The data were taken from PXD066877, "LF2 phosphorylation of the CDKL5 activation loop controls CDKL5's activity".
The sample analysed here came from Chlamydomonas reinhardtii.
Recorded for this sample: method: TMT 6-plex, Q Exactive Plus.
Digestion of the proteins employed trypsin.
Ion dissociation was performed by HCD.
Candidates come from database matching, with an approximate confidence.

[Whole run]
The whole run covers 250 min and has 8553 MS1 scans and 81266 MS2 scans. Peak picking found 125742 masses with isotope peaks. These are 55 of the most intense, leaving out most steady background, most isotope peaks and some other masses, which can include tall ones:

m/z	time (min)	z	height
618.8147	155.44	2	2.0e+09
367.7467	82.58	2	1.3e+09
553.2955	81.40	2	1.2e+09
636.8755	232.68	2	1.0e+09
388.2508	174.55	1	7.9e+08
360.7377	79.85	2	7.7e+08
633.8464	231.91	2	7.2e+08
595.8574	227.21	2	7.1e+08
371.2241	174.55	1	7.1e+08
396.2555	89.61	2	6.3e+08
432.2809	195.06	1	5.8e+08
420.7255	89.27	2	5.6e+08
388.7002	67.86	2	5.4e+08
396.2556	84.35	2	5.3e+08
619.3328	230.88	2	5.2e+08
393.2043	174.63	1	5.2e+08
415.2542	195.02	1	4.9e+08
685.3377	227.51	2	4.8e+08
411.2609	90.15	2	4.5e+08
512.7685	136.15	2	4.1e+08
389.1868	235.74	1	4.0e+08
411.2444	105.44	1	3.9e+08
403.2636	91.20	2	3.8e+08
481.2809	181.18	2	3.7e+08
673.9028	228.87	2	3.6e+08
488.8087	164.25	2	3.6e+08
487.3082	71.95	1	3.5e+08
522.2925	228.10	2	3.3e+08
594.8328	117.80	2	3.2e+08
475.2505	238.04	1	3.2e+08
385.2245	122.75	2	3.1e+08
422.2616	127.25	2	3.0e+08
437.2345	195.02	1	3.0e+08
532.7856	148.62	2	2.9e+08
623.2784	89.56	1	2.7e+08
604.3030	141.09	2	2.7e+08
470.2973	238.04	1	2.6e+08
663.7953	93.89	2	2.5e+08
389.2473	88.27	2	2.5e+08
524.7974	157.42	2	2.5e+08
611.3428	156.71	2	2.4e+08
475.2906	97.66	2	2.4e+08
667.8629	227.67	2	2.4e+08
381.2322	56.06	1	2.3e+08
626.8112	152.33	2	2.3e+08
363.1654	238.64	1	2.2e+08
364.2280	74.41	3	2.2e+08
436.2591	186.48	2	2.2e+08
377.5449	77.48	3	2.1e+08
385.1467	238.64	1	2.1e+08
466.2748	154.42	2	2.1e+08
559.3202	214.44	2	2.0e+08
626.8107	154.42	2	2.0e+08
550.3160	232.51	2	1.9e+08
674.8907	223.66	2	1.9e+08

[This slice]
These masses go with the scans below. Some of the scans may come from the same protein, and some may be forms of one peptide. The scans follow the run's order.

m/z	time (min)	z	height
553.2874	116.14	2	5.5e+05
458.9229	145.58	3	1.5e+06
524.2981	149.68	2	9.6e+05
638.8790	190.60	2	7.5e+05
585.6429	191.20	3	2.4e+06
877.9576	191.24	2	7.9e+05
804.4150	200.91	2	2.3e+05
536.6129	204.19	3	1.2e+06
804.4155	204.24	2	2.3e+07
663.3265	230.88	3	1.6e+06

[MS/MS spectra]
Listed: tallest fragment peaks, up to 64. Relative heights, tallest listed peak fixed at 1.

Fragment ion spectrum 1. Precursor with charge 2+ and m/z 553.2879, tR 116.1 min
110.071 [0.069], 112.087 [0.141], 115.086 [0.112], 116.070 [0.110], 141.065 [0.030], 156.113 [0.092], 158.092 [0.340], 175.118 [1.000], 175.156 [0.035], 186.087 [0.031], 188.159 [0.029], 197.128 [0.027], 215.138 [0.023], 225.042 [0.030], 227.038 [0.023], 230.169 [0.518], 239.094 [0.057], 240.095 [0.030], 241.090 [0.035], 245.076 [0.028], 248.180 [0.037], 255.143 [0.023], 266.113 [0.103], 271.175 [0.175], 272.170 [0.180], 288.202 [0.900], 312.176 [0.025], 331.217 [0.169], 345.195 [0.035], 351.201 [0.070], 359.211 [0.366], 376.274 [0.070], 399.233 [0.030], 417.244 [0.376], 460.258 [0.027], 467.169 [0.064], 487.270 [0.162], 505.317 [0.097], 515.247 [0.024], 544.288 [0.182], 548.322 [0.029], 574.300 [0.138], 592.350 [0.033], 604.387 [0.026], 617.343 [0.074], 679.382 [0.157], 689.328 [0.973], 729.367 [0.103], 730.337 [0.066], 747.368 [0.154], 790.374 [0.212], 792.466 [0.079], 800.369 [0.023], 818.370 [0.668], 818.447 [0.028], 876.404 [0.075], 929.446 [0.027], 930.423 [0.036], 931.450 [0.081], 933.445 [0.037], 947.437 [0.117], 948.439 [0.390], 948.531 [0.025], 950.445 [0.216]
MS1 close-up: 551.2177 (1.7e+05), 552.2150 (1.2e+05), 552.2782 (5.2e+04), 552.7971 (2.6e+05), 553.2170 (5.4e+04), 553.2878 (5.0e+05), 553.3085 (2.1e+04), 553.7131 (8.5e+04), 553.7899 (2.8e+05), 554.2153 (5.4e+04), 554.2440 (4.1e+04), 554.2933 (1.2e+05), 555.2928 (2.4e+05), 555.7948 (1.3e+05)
Peak annotations: y1 = 175.118 | y2 = 288.202 | y3 = 417.244 | y6 = 747.368 | b1 = 359.211 | b2 = 487.270 | b3 = 574.300 | b4 = 689.328 | b5 = 818.370 | b6 = 931.450 | y1-17 = 158.092 | y2-17 = 271.175 | y3-18 = 399.233 | y4-17 = 515.247 | y6-17 = 730.337 | a1 = 331.217 | a5 = 790.374 | internal DE = 245.076 | immonium R-17 = 112.087 | cleaved tag = 230.169
Leading candidate: [TMT6plex]-EQSDELR [99%]
Protein: Meiosis-specific nuclear structural protein 1 (CHLRE_17g737100v5, A0A2K3CRG7)

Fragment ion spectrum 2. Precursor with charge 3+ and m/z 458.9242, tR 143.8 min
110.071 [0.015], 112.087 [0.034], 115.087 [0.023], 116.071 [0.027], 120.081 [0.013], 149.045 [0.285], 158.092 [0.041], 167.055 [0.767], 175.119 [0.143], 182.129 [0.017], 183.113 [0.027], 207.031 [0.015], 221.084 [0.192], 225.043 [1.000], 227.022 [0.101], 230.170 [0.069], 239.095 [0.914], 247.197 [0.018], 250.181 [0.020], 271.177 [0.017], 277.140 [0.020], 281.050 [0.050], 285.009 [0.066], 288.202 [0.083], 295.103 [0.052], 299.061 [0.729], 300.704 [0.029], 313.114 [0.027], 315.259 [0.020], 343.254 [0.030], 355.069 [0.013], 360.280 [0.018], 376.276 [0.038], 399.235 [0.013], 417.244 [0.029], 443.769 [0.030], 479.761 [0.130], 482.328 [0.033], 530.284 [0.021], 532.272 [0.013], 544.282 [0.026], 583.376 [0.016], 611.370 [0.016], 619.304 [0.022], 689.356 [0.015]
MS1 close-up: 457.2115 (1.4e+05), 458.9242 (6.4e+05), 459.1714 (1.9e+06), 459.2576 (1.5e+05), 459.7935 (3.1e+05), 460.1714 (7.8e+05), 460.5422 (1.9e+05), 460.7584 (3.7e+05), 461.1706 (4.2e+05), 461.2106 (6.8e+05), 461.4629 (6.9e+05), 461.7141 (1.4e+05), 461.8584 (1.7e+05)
Relative to scan 1, the neutral mass is about 269.19 Da heavier. The peaks in common include scan 1's y1, y2 and y3.
Peak annotations: y1 = 175.119 | y2 = 288.202 | y3 = 417.244 | y4 = 532.272 | y5 = 619.304 | b1 = 343.254 | b2^2 = 250.181 | b6^2 = 479.761 | b7^2 = 544.282 | y1-17 = 158.092 | y2-17 = 271.177 | y3-18 = 399.235 | b2-17 = 482.328 | b3-17 = 611.370 | a1 = 315.259 | immonium R-17 = 112.087 | cleaved tag = 230.170
Leading candidate: [TMT6plex]-LREQSDELR [90%]
Protein: Meiosis-specific nuclear structural protein 1 (CHLRE_17g737100v5, A0A2K3CRG7)

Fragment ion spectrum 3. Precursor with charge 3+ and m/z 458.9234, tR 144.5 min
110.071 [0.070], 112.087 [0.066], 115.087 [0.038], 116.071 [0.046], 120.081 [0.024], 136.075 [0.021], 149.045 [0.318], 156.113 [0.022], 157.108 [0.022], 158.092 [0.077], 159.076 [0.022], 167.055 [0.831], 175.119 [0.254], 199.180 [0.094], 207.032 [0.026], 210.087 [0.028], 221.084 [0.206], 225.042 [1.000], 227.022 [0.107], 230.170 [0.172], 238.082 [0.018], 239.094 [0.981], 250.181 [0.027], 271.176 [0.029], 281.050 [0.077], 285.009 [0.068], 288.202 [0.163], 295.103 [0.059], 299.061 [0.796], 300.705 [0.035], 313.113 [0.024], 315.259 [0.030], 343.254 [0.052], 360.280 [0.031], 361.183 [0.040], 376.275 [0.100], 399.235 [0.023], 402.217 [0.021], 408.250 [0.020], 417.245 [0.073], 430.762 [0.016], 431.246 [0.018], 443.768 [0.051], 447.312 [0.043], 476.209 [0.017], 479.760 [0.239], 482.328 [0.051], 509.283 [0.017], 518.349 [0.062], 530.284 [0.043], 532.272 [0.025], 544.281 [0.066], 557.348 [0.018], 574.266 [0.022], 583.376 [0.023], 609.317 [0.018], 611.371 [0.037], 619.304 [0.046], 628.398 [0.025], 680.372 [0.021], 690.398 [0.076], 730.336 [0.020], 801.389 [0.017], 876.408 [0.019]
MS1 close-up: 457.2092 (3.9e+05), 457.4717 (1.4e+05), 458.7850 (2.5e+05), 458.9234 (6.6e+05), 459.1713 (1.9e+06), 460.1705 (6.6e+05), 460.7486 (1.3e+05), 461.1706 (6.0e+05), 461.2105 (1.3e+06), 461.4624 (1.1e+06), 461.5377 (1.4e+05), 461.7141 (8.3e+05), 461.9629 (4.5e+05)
Same precursor as scan 2. The peaks in common include scan 2's b2^2, b6^2, b7^2, y1, y2, y3, y4 and y5.
Peak annotations: y1 = 175.119 | y2 = 288.202 | y3 = 417.245 | y4 = 532.272 | y5 = 619.304 | y7 = 876.408 | b1 = 343.254 | b2^2 = 250.181 | b3 = 628.398 | b6^2 = 479.760 | b7^2 = 544.281 | y1-18 = 157.108 | y1-17 = 158.092 | y2-17 = 271.176 | y3-18 = 399.235 | y6-17 = 730.336 | b2-17 = 482.328 | b3-17 = 611.371 | a1 = 315.259 | immonium R-17 = 112.087 | cleaved tag = 230.170
Leading candidate: [TMT6plex]-LREQSDELR [99%]
Protein: Meiosis-specific nuclear structural protein 1 (CHLRE_17g737100v5, A0A2K3CRG7)

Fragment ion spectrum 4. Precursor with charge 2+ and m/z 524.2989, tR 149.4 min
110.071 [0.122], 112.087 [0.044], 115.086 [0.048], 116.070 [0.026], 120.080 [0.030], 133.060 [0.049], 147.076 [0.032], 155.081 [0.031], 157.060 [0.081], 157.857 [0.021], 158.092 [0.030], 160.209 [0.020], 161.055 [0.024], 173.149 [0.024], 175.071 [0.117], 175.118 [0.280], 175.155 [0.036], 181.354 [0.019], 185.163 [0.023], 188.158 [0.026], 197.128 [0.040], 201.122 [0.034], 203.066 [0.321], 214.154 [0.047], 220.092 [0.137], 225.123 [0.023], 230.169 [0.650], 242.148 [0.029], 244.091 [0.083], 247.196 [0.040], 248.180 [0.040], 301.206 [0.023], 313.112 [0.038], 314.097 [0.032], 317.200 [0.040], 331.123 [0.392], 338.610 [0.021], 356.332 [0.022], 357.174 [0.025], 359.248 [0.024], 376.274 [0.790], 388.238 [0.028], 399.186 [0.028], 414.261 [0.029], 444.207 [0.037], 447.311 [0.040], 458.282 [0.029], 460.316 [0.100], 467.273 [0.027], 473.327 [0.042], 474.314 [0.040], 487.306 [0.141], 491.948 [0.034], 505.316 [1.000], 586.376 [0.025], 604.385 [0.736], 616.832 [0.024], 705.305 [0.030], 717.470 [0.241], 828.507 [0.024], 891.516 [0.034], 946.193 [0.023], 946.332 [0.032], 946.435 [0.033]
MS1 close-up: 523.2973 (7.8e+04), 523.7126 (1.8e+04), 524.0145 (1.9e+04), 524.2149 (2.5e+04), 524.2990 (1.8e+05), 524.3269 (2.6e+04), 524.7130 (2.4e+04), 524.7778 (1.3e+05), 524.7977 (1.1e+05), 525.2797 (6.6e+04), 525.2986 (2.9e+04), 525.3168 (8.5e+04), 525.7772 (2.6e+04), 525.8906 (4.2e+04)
Peak annotations: y1 = 376.274 | y2 = 505.316 | y3 = 604.385 | y4 = 717.470 | b2 = 203.066 | b3 = 331.123 | b4 = 444.207 | y1-17 = 359.248 | y2-18 = 487.306 | y3-18 = 586.376 | y5-17 = 828.507 | y5-18^2 = 414.261 | b3-18 = 313.112 | b3-17 = 314.097 | a2 = 175.071 | internal QL-28 = 214.154 | internal QL = 242.148 | internal DQ = 244.091 | internal DQL = 357.174 | cleaved tag = 230.169
Leading candidate: SDQLVEK[TMT6plex] [98%]
Protein: Meiosis-specific nuclear structural protein 1 (CHLRE_17g737100v5, A0A2K3CRG7)

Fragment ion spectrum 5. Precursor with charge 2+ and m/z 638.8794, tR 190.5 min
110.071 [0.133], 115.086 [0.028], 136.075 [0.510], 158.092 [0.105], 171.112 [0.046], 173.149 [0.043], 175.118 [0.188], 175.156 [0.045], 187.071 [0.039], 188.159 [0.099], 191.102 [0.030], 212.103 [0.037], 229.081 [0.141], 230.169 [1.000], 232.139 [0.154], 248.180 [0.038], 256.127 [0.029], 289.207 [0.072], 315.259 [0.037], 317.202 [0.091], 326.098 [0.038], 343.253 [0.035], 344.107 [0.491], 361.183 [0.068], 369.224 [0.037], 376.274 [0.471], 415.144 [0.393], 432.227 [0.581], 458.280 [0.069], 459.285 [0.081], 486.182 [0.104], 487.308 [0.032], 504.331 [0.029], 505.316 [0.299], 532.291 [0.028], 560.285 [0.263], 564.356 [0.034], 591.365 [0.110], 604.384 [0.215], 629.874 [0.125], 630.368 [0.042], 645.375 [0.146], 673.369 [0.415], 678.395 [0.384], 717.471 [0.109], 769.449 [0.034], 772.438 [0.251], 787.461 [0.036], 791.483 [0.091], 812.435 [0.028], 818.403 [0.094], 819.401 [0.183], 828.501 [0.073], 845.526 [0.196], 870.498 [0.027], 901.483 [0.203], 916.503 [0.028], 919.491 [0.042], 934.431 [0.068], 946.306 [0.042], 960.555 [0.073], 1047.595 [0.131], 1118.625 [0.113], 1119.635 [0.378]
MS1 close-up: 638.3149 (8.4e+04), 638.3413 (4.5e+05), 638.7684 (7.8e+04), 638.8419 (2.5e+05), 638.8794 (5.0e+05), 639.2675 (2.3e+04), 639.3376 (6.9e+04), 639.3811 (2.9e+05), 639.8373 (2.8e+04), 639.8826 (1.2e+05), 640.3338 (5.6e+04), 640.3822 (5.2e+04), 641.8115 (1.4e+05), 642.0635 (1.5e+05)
Relative to scan 4, the neutral mass is about 229.16 Da heavier. Shared peaks include scan 4's y1, y2, y3 and y4. Shifted by that mass: scan 4's b2 to 432.227, b3 to 560.285, b4 to 673.369.
Peak annotations: y1 = 376.274 | y2 = 505.316 | y3 = 604.384 | y4 = 717.471 | y5 = 845.526 | y6 = 960.555 | b1 = 317.202 | b2 = 432.227 | b3 = 560.285 | b4 = 673.369 | b5 = 772.438 | b6 = 901.483 | y2-18 = 487.308 | y5-17 = 828.501 | a1 = 289.207 | a3 = 532.291 | a4 = 645.375 | precursor-18^2 = 629.874 | precursor-17^2 = 630.368 | cleaved tag = 230.169
Leading candidate: [TMT6plex]-SDQLVEK[TMT6plex] [99%]
Protein: Meiosis-specific nuclear structural protein 1 (CHLRE_17g737100v5, A0A2K3CRG7)

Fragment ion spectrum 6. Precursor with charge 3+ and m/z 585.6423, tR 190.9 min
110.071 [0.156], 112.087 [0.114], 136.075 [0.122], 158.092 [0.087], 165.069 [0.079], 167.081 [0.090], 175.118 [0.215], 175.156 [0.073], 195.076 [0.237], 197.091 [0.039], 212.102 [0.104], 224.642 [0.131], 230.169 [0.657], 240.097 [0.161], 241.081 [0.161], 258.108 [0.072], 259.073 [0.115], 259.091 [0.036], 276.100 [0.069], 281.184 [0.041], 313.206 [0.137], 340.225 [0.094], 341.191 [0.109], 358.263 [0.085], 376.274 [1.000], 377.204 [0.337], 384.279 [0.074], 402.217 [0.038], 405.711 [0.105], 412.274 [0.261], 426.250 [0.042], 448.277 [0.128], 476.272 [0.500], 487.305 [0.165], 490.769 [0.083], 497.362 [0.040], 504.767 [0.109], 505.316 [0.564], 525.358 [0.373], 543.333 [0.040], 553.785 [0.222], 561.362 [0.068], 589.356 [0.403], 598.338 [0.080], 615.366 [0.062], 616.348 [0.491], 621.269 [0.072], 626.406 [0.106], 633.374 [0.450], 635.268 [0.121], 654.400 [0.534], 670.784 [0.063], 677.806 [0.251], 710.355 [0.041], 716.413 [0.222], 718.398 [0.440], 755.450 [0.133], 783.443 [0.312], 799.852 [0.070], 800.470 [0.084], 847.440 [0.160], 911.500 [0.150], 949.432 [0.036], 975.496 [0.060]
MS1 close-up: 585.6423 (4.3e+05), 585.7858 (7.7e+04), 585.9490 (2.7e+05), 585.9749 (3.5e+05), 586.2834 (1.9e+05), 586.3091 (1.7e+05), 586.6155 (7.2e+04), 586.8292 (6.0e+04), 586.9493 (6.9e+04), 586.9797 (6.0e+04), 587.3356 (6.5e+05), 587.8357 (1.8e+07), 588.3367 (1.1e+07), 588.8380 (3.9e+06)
Peak annotations: y1 = 376.274 | y2 = 505.316 | y3 = 633.374 | b1 = 377.204 | b2 = 476.272 | b3 = 589.356 | b4 = 718.398 | b5 = 847.440 | b6 = 975.496 | y1-18 = 358.263 | y2-18 = 487.305 | y3-18 = 615.366 | y3-17 = 616.348 | y4-64 = 716.413 | b2-64 = 412.274 | b3-64 = 525.358 | b4-64 = 654.400 | b5-64 = 783.443 | b6-64 = 911.500 | a2 = 448.277 | a3 = 561.362 | internal EQ-18 = 240.097 | internal EE-18 = 241.081 | internal EQ = 258.108 | internal EE = 259.091 | internal QM[Oxidation] = 276.100 | cleaved tag = 230.169
Leading candidate: [TMT6plex]-M[Oxidation]VLEEQM[Oxidation]QEK[TMT6plex] [99%]
Protein: Meiosis-specific nuclear structural protein 1 (CHLRE_17g737100v5, A0A2K3CRG7)

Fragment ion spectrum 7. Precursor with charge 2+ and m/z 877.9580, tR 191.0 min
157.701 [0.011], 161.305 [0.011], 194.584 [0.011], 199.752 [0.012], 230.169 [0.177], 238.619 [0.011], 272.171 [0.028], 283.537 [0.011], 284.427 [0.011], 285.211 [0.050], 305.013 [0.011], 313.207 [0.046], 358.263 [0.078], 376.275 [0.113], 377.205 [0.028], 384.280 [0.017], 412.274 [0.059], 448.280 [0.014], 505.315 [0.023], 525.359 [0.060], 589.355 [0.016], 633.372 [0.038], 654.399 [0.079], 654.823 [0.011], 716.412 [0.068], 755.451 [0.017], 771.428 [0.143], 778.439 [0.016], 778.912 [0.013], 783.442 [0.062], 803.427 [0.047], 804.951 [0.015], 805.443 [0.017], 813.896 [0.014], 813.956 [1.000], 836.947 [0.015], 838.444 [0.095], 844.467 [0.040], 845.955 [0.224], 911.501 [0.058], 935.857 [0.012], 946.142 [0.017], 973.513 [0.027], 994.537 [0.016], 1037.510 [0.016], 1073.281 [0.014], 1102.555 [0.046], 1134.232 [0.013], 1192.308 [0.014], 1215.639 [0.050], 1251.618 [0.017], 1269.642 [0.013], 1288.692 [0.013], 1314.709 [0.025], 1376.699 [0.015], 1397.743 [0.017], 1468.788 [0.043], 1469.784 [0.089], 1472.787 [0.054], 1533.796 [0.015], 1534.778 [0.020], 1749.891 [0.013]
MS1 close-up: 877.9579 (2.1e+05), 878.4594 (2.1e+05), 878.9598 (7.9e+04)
Same neutral mass as scan 6, in a different charge state and at about the same time. Recurring here: scan 6's b1, b3, y1, y2 and y3.
Peak annotations: y1 = 376.275 | y2 = 505.315 | y3 = 633.372 | y6 = 1037.510 | b1 = 377.205 | b3 = 589.355 | y1-18 = 358.263 | y4-64 = 716.412 | y5-64 = 844.467 | y6-64 = 973.513 | y7-64 = 1102.555 | y8-64 = 1215.639 | y9-64 = 1314.709 | b2-64 = 412.274 | b3-64 = 525.359 | b4-64 = 654.399 | b5-64 = 783.442 | b6-64 = 911.501 | a2 = 448.280 | precursor-64^2 = 845.955 | cleaved tag = 230.169
Leading candidate: [TMT6plex]-M[Oxidation]VLEEQM[Oxidation]QEK[TMT6plex] [90%]
Protein: Meiosis-specific nuclear structural protein 1 (CHLRE_17g737100v5, A0A2K3CRG7)

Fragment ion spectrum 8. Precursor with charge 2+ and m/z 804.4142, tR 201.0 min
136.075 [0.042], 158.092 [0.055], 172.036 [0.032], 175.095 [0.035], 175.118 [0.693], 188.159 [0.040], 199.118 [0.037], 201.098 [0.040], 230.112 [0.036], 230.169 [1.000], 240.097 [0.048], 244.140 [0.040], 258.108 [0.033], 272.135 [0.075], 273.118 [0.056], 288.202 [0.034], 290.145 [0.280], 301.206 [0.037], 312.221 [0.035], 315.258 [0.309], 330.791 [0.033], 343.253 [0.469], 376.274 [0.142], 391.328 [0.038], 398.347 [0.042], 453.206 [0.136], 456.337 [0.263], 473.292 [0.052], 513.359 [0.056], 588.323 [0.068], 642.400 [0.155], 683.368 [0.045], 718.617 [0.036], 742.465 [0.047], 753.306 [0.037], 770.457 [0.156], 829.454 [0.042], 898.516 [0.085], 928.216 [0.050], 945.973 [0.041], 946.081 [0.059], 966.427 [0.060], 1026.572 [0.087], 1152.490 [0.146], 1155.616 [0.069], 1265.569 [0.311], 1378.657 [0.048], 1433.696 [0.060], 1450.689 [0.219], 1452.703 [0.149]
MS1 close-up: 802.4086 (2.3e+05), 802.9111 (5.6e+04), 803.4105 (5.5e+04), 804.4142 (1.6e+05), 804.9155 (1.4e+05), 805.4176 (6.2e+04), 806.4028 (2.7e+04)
Peak annotations: y1 = 175.118 | y2 = 290.145 | y3 = 453.206 | y7 = 966.427 | y9 = 1152.490 | y10 = 1265.569 | b1 = 343.253 | b2 = 456.337 | b3 = 513.359 | b4 = 642.400 | b5 = 770.457 | b6 = 898.516 | b7 = 1026.572 | b8 = 1155.616 | b10 = 1433.696 | y1-17 = 158.092 | y2-18 = 272.135 | y2-17 = 273.118 | a1 = 315.258 | a5 = 742.465 | internal EQ-28 = 230.112 | internal EQ-18 = 240.097 | internal EQ = 258.108 | immonium Y = 136.075 | cleaved tag = 230.169
Leading candidate: [TMT6plex]-IIGEQQQEYDR [99%]
Protein: Meiosis-specific nuclear structural protein 1 (CHLRE_17g737100v5, A0A2K3CRG7)

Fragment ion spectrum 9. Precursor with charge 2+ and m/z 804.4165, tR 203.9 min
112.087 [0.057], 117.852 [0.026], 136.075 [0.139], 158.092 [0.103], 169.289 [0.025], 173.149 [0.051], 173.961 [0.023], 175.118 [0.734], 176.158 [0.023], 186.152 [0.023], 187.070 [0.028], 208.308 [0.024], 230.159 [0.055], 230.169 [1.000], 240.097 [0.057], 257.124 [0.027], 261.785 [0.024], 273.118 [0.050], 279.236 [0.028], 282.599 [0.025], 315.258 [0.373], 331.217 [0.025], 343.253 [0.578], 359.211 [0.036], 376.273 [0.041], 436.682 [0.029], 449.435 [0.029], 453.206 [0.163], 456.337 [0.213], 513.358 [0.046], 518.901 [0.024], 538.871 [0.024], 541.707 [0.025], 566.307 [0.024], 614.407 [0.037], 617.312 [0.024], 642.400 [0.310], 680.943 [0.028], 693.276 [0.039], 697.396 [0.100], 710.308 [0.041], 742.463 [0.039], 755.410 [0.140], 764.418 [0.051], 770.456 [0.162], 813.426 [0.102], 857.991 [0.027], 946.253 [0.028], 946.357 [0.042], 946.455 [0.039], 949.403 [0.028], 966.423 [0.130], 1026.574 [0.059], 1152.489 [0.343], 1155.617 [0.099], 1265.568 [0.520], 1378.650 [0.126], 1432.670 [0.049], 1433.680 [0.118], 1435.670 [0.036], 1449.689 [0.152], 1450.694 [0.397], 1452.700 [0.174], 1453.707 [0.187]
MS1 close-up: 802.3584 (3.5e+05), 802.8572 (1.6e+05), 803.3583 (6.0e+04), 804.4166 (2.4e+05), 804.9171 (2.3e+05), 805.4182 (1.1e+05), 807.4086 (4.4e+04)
The same precursor as scan 8, but 3 min later. The peaks in common include that scan's b5, b7, b8, y1, y3, y7, y9 and y10.
Peak annotations: y1 = 175.118 | y3 = 453.206 | y5 = 710.308 | y7 = 966.423 | y9 = 1152.489 | y10 = 1265.568 | b1 = 343.253 | b2 = 456.337 | b3 = 513.358 | b4 = 642.400 | b5 = 770.456 | b7 = 1026.574 | b8 = 1155.617 | y1-17 = 158.092 | y2-17 = 273.118 | y5-17 = 693.276 | y7-17 = 949.403 | a1 = 315.258 | a4 = 614.407 | a5 = 742.463 | internal GE = 187.070 | internal QQ = 257.124 | immonium R-17 = 112.087 | immonium Y = 136.075 | cleaved tag = 230.169
Leading candidate: [TMT6plex]-IIGEQQQEYDR [99%]
Protein: Meiosis-specific nuclear structural protein 1 (CHLRE_17g737100v5, A0A2K3CRG7)

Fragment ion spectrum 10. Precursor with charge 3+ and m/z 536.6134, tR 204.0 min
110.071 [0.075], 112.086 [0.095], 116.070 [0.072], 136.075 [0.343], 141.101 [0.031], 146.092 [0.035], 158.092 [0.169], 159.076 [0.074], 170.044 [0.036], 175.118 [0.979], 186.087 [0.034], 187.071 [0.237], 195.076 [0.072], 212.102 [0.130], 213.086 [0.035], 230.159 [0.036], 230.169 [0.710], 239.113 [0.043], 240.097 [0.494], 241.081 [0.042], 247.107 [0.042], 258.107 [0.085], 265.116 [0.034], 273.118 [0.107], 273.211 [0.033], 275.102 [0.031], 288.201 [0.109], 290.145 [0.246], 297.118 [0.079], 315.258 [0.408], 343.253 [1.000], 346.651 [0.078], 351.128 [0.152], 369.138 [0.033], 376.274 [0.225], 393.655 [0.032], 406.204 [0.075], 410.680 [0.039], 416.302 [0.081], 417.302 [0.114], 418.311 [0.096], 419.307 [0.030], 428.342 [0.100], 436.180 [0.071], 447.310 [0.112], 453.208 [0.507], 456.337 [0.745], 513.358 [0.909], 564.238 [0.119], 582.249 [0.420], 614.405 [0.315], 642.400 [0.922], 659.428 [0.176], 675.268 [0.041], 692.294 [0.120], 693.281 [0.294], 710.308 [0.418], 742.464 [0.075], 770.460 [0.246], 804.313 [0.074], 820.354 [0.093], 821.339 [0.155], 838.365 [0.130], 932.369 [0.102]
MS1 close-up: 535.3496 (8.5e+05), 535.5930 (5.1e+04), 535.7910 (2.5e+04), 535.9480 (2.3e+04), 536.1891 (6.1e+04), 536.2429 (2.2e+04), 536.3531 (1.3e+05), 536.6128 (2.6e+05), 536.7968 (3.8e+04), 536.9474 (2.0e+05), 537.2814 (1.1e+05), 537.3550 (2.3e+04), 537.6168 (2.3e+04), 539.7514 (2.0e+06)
The same neutral mass as scan 9, at another charge and at about the same time. Recurring here: scan 9's b1, b2, b3, b4, b5, y1, y3 and y5.
Peak annotations: y1 = 175.118 | y2 = 290.145 | y3 = 453.208 | y4 = 582.249 | y5 = 710.308 | y6 = 838.365 | b1 = 343.253 | b2 = 456.337 | b3 = 513.358 | b4 = 642.400 | b5 = 770.460 | y1-17 = 158.092 | y2-17 = 273.118 | y3-17 = 436.180 | y4-18 = 564.238 | y5-18 = 692.294 | y5-17 = 693.281 | y5-18^2 = 346.651 | y6-18 = 820.354 | y6-17 = 821.339 | y6-18^2 = 410.680 | a1 = 315.258 | a2 = 428.342 | a4 = 614.405 | a5 = 742.464 | internal GE-28 = 159.076 | internal GE = 187.071 | internal EQ-18 = 240.097 | internal EQ = 258.107 | immonium R-17 = 112.086 | immonium Y = 136.075 | cleaved tag = 230.169
Leading candidate: [TMT6plex]-IIGEQQQEYDR [99%]
Protein: Meiosis-specific nuclear structural protein 1 (CHLRE_17g737100v5, A0A2K3CRG7)

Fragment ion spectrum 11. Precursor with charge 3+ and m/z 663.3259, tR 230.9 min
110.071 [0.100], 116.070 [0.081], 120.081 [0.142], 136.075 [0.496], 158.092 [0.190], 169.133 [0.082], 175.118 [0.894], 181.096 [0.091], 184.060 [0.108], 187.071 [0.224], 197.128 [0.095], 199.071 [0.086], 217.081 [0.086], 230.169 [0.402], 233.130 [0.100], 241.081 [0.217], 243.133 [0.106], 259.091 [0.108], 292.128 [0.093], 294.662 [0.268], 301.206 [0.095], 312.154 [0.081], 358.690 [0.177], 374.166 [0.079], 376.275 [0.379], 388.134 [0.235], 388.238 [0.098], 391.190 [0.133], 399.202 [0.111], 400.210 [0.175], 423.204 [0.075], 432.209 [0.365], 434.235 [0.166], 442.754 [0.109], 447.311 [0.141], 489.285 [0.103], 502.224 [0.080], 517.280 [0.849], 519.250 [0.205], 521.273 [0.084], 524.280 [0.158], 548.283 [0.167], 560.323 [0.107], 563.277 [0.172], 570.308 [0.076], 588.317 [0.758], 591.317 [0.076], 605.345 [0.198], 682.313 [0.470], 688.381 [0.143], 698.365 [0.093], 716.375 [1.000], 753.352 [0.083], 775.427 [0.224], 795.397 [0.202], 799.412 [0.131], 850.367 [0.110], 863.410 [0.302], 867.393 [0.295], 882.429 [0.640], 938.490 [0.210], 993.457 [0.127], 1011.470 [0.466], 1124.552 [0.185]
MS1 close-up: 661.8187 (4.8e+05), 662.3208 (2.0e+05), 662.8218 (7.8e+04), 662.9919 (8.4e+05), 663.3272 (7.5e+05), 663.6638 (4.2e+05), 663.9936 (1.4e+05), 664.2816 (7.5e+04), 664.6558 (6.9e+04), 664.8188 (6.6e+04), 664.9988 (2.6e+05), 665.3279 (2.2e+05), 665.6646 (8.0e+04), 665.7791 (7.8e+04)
Peak annotations: y1 = 175.118 | y3 = 391.190 | y4 = 519.250 | y5 = 682.313 | y6 = 795.397 | y7 = 882.429 | y8 = 1011.470 | y9 = 1124.552 | b1 = 301.206 | b2 = 388.238 | b3 = 517.280 | b4 = 588.317 | b5 = 716.375 | b6 = 863.410 | y1-17 = 158.092 | y3-17 = 374.166 | y4-17 = 502.224 | y8-18 = 993.457 | b4-18 = 570.308 | b5-18 = 698.365 | b6-64 = 799.412 | a3 = 489.285 | a4 = 560.323 | a5 = 688.381 | internal SE-18 = 199.071 | internal SE = 217.081 | internal LE = 243.133 | internal YQ = 292.128 | immonium Y = 136.075 | cleaved tag = 230.169
Leading candidate: [TMT6plex]-ASEAQM[Oxidation]LESLYQSER via the M+1 peak [99%]
Protein: Meiosis-specific nuclear structural protein 1 (CHLRE_17g737100v5, A0A2K3CRG7)

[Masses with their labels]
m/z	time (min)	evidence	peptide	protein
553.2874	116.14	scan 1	[TMT6plex]-EQSDELR	Meiosis-specific nuclear structural protein 1 (A0A2K3CRG7)
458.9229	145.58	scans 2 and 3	[TMT6plex]-LREQSDELR	Meiosis-specific nuclear structural protein 1 (A0A2K3CRG7)
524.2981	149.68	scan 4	SDQLVEK[TMT6plex]	Meiosis-specific nuclear structural protein 1 (A0A2K3CRG7)
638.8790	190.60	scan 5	[TMT6plex]-SDQLVEK[TMT6plex]	Meiosis-specific nuclear structural protein 1 (A0A2K3CRG7)
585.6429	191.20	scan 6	[TMT6plex]-M[Oxidation]VLEEQM[Oxidation]QEK[TMT6plex]	Meiosis-specific nuclear structural protein 1 (A0A2K3CRG7)
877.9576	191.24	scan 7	[TMT6plex]-M[Oxidation]VLEEQM[Oxidation]QEK[TMT6plex]	Meiosis-specific nuclear structural protein 1 (A0A2K3CRG7)
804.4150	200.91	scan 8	[TMT6plex]-IIGEQQQEYDR	Meiosis-specific nuclear structural protein 1 (A0A2K3CRG7)
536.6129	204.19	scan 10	[TMT6plex]-IIGEQQQEYDR	Meiosis-specific nuclear structural protein 1 (A0A2K3CRG7)
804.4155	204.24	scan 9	[TMT6plex]-IIGEQQQEYDR	Meiosis-specific nuclear structural protein 1 (A0A2K3CRG7)
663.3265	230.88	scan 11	[TMT6plex]-ASEAQM[Oxidation]LESLYQSER via the M+1 peak	Meiosis-specific nuclear structural protein 1 (A0A2K3CRG7)

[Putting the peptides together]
- Scans 1, 2, 3, 4, 5, 6, 7, 8, 9, 10 and 11: 6 peptides of Meiosis-specific nuclear structural protein 1 (CHLRE_17g737100v5, A0A2K3CRG7). These scans cover residues 75-89, 125-133, 149-155, 157-167 and 200-209 of its 505 residues.